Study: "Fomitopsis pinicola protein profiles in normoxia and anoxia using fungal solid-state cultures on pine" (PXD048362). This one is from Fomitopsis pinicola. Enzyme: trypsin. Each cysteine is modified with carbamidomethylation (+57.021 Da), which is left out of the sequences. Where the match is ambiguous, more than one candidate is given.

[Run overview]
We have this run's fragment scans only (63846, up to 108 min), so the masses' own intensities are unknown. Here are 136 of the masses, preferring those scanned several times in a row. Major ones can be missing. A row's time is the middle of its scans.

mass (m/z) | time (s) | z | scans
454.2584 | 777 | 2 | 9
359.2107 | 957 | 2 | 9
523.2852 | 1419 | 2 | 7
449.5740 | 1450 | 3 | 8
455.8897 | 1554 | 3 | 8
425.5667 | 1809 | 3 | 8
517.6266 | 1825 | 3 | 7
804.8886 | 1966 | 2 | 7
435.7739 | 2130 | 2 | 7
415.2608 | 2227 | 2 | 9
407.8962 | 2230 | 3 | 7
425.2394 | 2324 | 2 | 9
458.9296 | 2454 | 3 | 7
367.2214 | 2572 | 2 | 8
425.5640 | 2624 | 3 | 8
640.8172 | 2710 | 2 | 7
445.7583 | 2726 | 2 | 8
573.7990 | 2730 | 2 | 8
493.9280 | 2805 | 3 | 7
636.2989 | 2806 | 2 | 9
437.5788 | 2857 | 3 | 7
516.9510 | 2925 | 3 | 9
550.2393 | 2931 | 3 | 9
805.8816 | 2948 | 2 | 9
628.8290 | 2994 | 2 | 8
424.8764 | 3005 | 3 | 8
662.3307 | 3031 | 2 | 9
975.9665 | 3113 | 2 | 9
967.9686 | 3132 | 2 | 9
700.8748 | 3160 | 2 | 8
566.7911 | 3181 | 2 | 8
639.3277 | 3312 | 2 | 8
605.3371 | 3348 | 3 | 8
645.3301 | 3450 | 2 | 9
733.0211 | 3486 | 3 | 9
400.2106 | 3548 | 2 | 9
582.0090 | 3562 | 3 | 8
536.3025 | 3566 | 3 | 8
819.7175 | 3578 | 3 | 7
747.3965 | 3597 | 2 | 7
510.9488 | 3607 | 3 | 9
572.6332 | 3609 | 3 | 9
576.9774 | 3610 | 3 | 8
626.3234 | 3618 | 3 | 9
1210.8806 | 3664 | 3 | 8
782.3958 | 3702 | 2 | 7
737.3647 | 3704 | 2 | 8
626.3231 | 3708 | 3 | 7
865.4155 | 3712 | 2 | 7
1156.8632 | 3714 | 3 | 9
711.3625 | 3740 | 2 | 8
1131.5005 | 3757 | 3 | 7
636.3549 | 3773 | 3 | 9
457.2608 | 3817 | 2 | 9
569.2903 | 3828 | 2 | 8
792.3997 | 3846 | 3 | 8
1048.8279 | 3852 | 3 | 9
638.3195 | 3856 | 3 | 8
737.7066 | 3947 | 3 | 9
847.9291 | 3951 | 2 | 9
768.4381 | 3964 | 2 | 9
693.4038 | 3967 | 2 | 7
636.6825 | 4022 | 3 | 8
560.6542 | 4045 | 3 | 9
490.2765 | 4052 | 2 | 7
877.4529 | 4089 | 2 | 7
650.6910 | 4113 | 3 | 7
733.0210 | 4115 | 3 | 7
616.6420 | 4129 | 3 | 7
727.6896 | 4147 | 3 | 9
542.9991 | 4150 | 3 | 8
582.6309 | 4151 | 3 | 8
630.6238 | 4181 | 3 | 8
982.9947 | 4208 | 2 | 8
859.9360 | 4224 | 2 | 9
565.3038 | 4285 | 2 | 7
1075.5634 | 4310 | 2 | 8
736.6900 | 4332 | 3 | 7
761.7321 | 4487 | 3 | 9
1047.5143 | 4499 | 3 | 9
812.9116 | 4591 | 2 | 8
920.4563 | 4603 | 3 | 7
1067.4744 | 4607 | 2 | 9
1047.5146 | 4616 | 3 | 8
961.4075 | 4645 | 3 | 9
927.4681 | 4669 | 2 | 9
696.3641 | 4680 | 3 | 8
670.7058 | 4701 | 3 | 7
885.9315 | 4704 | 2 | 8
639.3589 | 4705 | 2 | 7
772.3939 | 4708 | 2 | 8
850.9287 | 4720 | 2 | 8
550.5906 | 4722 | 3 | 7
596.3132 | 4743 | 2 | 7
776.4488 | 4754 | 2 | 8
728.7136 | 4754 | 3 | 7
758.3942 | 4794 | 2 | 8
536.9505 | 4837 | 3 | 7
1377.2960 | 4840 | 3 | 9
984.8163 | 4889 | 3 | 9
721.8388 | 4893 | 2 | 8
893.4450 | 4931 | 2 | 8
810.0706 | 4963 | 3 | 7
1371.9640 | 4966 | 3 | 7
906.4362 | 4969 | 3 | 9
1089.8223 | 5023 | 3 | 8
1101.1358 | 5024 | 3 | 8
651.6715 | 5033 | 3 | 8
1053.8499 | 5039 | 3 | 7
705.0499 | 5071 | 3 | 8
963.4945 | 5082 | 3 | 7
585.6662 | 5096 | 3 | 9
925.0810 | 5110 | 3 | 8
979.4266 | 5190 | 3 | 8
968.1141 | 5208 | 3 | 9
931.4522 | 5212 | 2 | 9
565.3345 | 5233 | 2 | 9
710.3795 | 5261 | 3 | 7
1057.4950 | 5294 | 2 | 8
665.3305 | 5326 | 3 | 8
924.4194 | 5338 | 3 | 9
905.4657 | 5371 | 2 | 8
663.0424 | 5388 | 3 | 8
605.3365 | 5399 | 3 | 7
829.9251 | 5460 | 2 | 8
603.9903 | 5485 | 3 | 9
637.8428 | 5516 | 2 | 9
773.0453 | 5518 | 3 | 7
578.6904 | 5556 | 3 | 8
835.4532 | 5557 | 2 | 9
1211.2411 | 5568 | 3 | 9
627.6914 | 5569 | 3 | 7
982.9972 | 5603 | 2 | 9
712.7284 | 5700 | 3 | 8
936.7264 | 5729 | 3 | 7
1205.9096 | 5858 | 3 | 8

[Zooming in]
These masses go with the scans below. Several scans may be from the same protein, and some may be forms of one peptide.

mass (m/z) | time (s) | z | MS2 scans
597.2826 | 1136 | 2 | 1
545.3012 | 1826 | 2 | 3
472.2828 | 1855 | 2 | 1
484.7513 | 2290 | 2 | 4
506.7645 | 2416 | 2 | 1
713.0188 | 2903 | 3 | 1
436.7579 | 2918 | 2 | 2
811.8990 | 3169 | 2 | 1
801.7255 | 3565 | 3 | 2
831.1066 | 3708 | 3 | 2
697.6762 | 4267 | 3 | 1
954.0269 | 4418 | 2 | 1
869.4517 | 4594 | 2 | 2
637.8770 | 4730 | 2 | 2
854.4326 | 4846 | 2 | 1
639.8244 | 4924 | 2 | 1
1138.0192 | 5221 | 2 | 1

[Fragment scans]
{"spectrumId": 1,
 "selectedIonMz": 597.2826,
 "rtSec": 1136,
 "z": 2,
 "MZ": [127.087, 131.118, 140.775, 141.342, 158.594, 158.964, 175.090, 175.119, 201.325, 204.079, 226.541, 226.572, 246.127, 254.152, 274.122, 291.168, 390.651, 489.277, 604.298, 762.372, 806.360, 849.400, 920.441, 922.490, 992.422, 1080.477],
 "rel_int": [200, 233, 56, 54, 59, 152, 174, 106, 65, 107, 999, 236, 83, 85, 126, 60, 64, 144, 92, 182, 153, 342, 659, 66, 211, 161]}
Interpretation: ICASSADNSIR (0.99)
From: EML-like second beta-propeller domain-containing protein (FOMPIDRAFT_1147116, S8E8U6, Fomitopsis schrenkii)
Assigned peaks: {"y1": 175.119, "a2": 246.127, "b2": 274.122, "y4": 489.277, "y5": 604.298, "y7": 762.372, "y8": 849.400, "y9": 920.441, "y10": 1080.477}

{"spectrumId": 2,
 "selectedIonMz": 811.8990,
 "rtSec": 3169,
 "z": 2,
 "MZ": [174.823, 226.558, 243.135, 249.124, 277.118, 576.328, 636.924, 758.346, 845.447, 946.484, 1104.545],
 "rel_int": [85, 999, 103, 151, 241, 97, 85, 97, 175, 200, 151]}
Interpretation: EFLESATGPDNTLTK (0.90)
From: Heme haloperoxidase family profile domain-containing protein (FOMPIDRAFT_1048262, S8EAD3, Fomitopsis schrenkii)
Assigned peaks: {"internal-LE": 243.135, "a2": 249.124, "b2": 277.118, "y5": 576.328, "y8": 845.447, "y9": 946.484, "y11": 1104.545}

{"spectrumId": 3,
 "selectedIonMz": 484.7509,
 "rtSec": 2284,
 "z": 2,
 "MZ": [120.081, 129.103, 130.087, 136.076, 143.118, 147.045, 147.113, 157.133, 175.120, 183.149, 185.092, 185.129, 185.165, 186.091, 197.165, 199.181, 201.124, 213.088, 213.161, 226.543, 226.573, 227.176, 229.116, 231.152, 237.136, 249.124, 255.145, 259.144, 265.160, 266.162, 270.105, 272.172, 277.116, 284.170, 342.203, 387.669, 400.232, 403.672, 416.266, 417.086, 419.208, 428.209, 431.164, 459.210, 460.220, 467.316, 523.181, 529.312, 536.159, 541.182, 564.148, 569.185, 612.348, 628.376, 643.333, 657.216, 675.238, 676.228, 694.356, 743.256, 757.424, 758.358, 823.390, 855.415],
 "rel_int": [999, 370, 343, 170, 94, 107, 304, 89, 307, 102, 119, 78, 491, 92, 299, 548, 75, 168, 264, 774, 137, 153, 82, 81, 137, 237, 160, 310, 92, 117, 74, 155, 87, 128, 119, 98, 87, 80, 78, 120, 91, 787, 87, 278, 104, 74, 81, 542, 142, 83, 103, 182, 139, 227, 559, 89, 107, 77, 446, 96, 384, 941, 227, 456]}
Interpretation: IPDGWQPR (0.99)
From: Heme haloperoxidase family profile domain-containing protein (FOMPIDRAFT_1048262, S8EAD3, Fomitopsis schrenkii)
Assigned peaks: {"y1": 175.120, "a2": 183.149, "y2-NH3": 255.145, "y2": 272.172, "y3": 400.232, "y7-H2O 2+": 419.208, "y7 2+": 428.209, "y5": 643.333, "y6": 758.358, "y7": 855.415}

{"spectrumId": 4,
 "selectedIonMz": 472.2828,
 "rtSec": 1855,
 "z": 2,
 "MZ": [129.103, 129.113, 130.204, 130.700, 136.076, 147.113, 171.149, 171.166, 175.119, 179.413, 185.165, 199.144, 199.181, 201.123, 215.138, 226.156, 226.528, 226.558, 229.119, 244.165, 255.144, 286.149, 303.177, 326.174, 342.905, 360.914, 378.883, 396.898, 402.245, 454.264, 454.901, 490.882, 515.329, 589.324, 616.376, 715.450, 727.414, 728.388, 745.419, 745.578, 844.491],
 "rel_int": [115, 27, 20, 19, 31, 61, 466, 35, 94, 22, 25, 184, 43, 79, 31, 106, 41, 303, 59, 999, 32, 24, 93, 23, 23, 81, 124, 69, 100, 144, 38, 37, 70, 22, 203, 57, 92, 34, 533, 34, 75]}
Interpretation: VVETLVGAR (0.99)
From: Galactokinase (FOMPIDRAFT_1021304, S8FWH7, Fomitopsis schrenkii)
Assigned peaks: {"R immonium": 129.113, "a2": 171.149, "y1": 175.119, "b2": 199.144, "internal-VE-CO": 201.123, "internal-TL": 215.138, "internal-VE": 229.119, "y3-NH3": 286.149, "y3": 303.177, "y4": 402.245, "y5": 515.329, "y6": 616.376, "y7-H2O": 727.414, "y7-NH3": 728.388, "y7": 745.419, "y8": 844.491}

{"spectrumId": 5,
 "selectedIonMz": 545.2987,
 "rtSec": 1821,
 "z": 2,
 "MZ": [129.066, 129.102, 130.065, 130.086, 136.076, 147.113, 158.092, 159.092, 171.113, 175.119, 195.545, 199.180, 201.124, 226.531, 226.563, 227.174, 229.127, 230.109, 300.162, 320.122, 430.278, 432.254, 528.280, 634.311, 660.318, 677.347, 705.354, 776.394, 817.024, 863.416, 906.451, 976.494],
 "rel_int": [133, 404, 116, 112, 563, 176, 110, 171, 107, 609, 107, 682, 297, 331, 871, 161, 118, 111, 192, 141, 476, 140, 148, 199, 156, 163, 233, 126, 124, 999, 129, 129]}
Interpretation: LLSAASDGSIR (0.99)
From: EML-like second beta-propeller domain-containing protein (FOMPIDRAFT_1147116, S8E8U6, Fomitopsis schrenkii)
Assigned peaks: {"y1-NH3": 158.092, "y1": 175.119, "a2": 199.180, "b2": 227.174, "y4": 432.254, "y6": 634.311, "y7": 705.354, "y8": 776.394, "y9": 863.416, "y10": 976.494}

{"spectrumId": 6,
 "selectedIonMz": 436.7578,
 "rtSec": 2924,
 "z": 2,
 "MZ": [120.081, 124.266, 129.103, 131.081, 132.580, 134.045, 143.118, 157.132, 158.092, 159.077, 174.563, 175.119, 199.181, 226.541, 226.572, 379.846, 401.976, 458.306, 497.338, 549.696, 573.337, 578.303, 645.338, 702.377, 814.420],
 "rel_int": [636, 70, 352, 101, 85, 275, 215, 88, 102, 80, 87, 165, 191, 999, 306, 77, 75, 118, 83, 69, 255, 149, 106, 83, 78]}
Interpretation: unidentified

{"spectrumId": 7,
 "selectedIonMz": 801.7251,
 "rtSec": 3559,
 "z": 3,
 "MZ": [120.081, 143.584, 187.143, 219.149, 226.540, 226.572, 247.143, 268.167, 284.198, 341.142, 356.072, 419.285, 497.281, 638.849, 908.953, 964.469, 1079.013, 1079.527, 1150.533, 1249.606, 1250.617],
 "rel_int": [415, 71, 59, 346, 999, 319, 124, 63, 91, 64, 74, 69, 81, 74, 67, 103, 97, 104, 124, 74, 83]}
Interpretation: FVDGPAVISMHVGEATTGQTTER (0.60); else something unlisted (0.40)
From: ASST-domain-containing protein (FOMPIDRAFT_155053, S8F2R9, Fomitopsis schrenkii), if the peptide is right
Assigned peaks: {"F immonium": 120.081, "a2": 219.149, "b2": 247.143, "internal-PAV": 268.167, "internal-AVI": 284.198, "y17 2+": 908.953, "y9": 964.469, "y21 2+": 1079.013, "y11": 1150.533, "y12": 1249.606, "y12 isotope": 1250.617}

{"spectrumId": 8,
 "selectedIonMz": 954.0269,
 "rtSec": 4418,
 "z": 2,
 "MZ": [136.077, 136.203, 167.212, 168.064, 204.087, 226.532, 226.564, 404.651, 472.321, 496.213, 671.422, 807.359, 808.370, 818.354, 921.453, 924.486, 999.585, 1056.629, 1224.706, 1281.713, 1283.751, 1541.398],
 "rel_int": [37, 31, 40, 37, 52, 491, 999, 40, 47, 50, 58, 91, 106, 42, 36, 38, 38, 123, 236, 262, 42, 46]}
Interpretation: LNNNGLGPAGGATVAQALLR (0.90)
From: RNI-like protein (FOMPIDRAFT_1031938, S8E263, Fomitopsis schrenkii)
Assigned peaks: {"y4": 472.321, "b5-NH3": 496.213, "y6": 671.422, "y10": 999.585, "y11": 1056.629, "y13": 1224.706, "y14": 1281.713}

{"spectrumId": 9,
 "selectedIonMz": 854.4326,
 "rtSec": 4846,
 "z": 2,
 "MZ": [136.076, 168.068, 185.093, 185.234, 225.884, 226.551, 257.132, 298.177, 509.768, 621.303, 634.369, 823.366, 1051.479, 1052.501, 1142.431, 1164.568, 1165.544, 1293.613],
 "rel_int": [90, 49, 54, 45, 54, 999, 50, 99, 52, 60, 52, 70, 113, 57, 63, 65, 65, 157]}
Interpretation: TTLVEIDLSDNAFGGR (0.90)
From: RNI-like protein (FOMPIDRAFT_1031938, S8E263, Fomitopsis schrenkii)
Assigned peaks: {"b2-H2O": 185.093, "b3-H2O": 298.177, "y6": 621.303, "y8": 823.366, "y10": 1051.479, "y11": 1164.568, "y12": 1293.613}

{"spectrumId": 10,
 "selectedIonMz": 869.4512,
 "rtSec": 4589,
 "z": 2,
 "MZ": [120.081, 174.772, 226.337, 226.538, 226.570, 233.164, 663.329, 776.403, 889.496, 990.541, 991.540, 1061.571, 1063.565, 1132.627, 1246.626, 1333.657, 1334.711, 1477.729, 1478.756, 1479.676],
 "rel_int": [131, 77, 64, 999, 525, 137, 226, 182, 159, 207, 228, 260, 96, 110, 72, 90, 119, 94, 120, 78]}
Interpretation: IFGSSNAATLLTICGGR (0.90)
From: Heme haloperoxidase family profile domain-containing protein (FOMPIDRAFT_1048262, S8EAD3, Fomitopsis schrenkii)
Assigned peaks: {"F immonium": 120.081, "a2": 233.164, "y6": 663.329, "y7": 776.403, "y8": 889.496, "y9": 990.541, "y9 isotope": 991.540, "y10": 1061.571, "y11": 1132.627, "y15": 1477.729}

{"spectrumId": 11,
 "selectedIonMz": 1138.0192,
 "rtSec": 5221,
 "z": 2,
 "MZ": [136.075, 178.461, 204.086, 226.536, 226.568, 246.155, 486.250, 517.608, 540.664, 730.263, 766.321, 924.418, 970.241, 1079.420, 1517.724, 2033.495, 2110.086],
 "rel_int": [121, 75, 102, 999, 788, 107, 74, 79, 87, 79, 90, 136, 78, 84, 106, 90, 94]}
Interpretation: SYYGETGGFYLLSAAGNYDAR (0.60); else something unlisted (0.40)
From: Eukaryotic translation initiation factor 2A (FOMPIDRAFT_1024669, S8E0Q7, Fomitopsis schrenkii), if the peptide is right
Assigned peaks: {"Y immonium": 136.075, "y2": 246.155, "y9": 924.418, "y14": 1517.724}

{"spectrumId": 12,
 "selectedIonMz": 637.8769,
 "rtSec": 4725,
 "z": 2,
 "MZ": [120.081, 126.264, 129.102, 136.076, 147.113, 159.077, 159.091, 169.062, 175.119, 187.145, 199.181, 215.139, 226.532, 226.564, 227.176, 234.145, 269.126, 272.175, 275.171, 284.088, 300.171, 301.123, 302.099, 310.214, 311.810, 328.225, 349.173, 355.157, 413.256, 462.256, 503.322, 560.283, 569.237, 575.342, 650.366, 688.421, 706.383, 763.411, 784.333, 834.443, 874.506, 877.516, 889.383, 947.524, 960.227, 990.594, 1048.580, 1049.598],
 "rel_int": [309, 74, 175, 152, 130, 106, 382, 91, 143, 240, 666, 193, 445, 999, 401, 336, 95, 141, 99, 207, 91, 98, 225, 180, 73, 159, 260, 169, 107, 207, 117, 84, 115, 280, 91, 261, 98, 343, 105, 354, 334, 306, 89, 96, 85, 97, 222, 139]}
Interpretation: LITLAGFGNLAGK (0.99)
From: Eukaryotic translation initiation factor 2A (FOMPIDRAFT_1024669, S8E0Q7, Fomitopsis schrenkii)
Assigned peaks: {"F immonium": 120.081, "y1-H2O": 129.102, "y1": 147.113, "a2": 199.181, "b2": 227.176, "y3": 275.171, "b3-H2O": 310.214, "b3": 328.225, "y7": 706.383, "y8": 763.411, "y9": 834.443, "y10": 947.524, "y11": 1048.580}
Likely interfering peptide: EGDVWIIIDSK (2+), giving y2 234.145, b3 302.099, y3 349.173, y4 462.256, y5 575.342, y6 688.421, y7 874.506

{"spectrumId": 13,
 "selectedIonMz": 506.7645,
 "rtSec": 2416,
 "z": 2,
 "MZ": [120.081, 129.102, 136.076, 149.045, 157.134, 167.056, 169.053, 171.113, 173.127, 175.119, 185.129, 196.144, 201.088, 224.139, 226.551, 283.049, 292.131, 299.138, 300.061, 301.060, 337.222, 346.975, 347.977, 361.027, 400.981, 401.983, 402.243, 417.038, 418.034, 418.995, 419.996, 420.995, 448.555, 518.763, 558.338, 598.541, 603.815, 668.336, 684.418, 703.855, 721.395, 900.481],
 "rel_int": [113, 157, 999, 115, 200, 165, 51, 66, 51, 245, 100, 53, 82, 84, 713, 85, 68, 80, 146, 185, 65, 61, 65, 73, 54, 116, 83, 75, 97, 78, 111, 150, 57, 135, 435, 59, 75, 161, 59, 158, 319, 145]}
Interpretation: AGYYGVLNR (0.95)
From: Galactokinase (FOMPIDRAFT_1021304, S8FWH7, Fomitopsis schrenkii)
Assigned peaks: {"Y immonium": 136.076, "y1": 175.119, "b3": 292.131, "y3": 402.243, "y5": 558.338, "y6": 721.395}

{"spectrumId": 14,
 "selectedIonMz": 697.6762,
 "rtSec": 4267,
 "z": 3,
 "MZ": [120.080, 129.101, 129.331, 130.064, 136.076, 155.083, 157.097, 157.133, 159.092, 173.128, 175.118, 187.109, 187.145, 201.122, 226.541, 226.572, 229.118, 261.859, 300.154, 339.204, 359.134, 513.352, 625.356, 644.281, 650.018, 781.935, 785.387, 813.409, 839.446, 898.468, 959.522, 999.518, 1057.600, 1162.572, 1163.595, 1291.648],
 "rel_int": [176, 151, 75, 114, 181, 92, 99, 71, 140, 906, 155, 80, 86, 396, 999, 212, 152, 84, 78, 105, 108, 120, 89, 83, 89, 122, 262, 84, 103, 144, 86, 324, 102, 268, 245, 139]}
Interpretation: SLEGWDLQYTLSESHAVR (0.90)
From: Eukaryotic translation initiation factor 2A (FOMPIDRAFT_1024669, S8E0Q7, Fomitopsis schrenkii)
Assigned peaks: {"Y immonium": 136.076, "W immonium": 159.092, "a2": 173.128, "y1": 175.118, "b2": 201.122, "internal-DL": 229.118, "internal-LEG": 300.154, "internal-GWD": 359.134, "y7": 785.387, "y8": 898.468, "y9": 999.518, "y10": 1162.572}

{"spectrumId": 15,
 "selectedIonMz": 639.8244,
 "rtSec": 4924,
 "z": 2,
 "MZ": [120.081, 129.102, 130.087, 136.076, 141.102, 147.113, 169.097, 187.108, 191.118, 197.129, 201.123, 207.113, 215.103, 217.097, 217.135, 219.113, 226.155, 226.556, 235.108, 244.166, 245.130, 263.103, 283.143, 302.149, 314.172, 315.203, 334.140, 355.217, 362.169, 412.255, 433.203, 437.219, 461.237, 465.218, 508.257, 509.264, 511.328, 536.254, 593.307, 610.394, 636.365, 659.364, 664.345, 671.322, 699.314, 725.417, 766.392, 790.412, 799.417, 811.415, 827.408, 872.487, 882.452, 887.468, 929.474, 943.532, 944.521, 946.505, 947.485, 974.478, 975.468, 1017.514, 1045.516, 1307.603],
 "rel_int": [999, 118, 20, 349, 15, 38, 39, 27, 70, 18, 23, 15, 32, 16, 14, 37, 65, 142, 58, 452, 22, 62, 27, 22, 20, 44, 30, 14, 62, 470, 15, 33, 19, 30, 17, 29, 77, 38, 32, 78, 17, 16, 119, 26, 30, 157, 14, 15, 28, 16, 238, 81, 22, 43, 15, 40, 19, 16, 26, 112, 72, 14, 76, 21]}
Interpretation: DLYPMLLEER (0.55); else something unlisted (0.45)
From: Heme haloperoxidase family profile domain-containing protein (FOMPIDRAFT_1048262, S8EAD3, Fomitopsis schrenkii), if the peptide is right
Assigned peaks: {"Y immonium": 136.076, "a2": 201.123, "y3": 433.203, "y5": 659.364, "y6": 790.412, "y7": 887.468, "a8": 947.485, "b8": 975.468}
Likely interfering peptide: KPFGYAYFAFDVVPAPK (3+), giving y1 147.113, b2 226.155, y2 244.166, y3 315.203, y4 412.255, b5 593.307, y6 610.394, b6 664.345, y7 725.417, b7 827.408, y8 872.487, b8 974.478, b9 1045.516, b11 1307.603

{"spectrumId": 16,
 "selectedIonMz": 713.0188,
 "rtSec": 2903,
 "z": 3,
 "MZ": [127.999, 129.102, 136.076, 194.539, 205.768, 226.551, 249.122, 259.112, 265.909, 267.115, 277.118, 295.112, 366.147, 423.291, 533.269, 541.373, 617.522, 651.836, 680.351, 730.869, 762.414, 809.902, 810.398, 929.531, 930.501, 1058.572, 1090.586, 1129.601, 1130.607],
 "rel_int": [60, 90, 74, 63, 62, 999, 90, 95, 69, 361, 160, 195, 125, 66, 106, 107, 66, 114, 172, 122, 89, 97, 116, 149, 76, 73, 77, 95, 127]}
Interpretation: EFLESATGPDNTLTKGDVSR (0.90)
From: Heme haloperoxidase family profile domain-containing protein (FOMPIDRAFT_1048262, S8EAD3, Fomitopsis schrenkii)
Assigned peaks: {"a2": 249.122, "b2-H2O": 259.112, "b2": 277.118, "y5": 533.269, "y12 2+": 651.836, "y13 2+": 680.351, "y14 2+": 730.869, "y7": 762.414, "y16 2+": 809.902, "y16 2+ isotope": 810.398, "y10": 1090.586}
Likely interfering peptide: MYAEGTTEPLLAK (2+), giving b2 295.112, b3 366.147, y5 541.373, y9 929.531, y10 1058.572

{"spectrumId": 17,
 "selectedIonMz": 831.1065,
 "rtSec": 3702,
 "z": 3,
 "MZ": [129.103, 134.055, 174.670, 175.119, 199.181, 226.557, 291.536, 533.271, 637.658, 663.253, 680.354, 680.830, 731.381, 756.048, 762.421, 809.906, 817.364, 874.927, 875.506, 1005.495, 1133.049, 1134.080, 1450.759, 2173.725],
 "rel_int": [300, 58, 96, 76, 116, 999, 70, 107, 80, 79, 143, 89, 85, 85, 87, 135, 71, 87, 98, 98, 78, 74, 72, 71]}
Compared with scan 16, this peptide measures about 354.26 Da heavier. Recurring here: scan 16's y5, y7, y13 2+ and y16 2+.
Interpretation: LIKEFLESATGPDNTLTKGDVSR (0.90)
From: Heme haloperoxidase family profile domain-containing protein (FOMPIDRAFT_1048262, S8EAD3, Fomitopsis schrenkii)
Assigned peaks: {"y1": 175.119, "a2": 199.181, "y5": 533.271, "y13 2+": 680.354, "y7": 762.421, "y16 2+": 809.906, "y8": 875.506}

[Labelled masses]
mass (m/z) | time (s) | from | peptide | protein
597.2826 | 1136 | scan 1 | ICASSADNSIR | EML-like second beta-propeller domain-containing protein (S8E8U6)
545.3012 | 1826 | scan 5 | LLSAASDGSIR | EML-like second beta-propeller domain-containing protein (S8E8U6)
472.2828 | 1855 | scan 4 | VVETLVGAR | Galactokinase (S8FWH7)
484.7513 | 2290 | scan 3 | IPDGWQPR | Heme haloperoxidase family profile domain-containing protein (S8EAD3)
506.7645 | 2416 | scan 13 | AGYYGVLNR | Galactokinase (S8FWH7)
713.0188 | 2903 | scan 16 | EFLESATGPDNTLTKGDVSR | Heme haloperoxidase family profile domain-containing protein (S8EAD3)
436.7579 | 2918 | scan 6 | unassigned | -
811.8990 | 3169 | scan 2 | EFLESATGPDNTLTK | Heme haloperoxidase family profile domain-containing protein (S8EAD3)
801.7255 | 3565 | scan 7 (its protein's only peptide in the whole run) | FVDGPAVISMHVGEATTGQTTER (uncertain) | ASST-domain-containing protein (S8F2R9), if the peptide is right (rests on one peptide)
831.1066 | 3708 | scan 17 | LIKEFLESATGPDNTLTKGDVSR | Heme haloperoxidase family profile domain-containing protein (S8EAD3)
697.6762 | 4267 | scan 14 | SLEGWDLQYTLSESHAVR | Eukaryotic translation initiation factor 2A (S8E0Q7)
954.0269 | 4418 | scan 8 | LNNNGLGPAGGATVAQALLR | RNI-like protein (S8E263)
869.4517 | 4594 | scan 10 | IFGSSNAATLLTICGGR | Heme haloperoxidase family profile domain-containing protein (S8EAD3)
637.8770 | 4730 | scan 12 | LITLAGFGNLAGK | Eukaryotic translation initiation factor 2A (S8E0Q7)
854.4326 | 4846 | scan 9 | TTLVEIDLSDNAFGGR | RNI-like protein (S8E263)
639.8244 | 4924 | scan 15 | DLYPMLLEER (uncertain) | Heme haloperoxidase family profile domain-containing protein (S8EAD3), if the peptide is right
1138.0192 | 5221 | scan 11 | SYYGETGGFYLLSAAGNYDAR (uncertain) | Eukaryotic translation initiation factor 2A (S8E0Q7), if the peptide is right

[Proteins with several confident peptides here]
- Scans 1 and 5: 2 peptides of EML-like second beta-propeller domain-containing protein (FOMPIDRAFT_1147116, S8E8U6, Fomitopsis schrenkii). These scans cover residues 525-535 and 567-577 of its 638 residues.
- Scans 2, 3, 10, 16 and 17: 5 peptides of Heme haloperoxidase family profile domain-containing protein (FOMPIDRAFT_1048262, S8EAD3, Fomitopsis schrenkii). These scans cover residues 172-194, 218-234 and 247-254 of its 296 residues. Scan 15 may belong here too.
- Scans 4 and 13: 2 peptides of Galactokinase (FOMPIDRAFT_1021304, S8FWH7, Fomitopsis schrenkii). These scans cover residues 153-161 and 298-306 of its 546 residues.
- Scans 8 and 9: 2 peptides of RNI-like protein (FOMPIDRAFT_1031938, S8E263, Fomitopsis schrenkii). These scans cover residues 91-106 and 126-145 of its 395 residues.
- Scans 12 and 14: 2 peptides of Eukaryotic translation initiation factor 2A (FOMPIDRAFT_1024669, S8E0Q7, Fomitopsis schrenkii). These scans cover residues 126-143 and 327-339 of its 632 residues. Scan 11 may belong here too.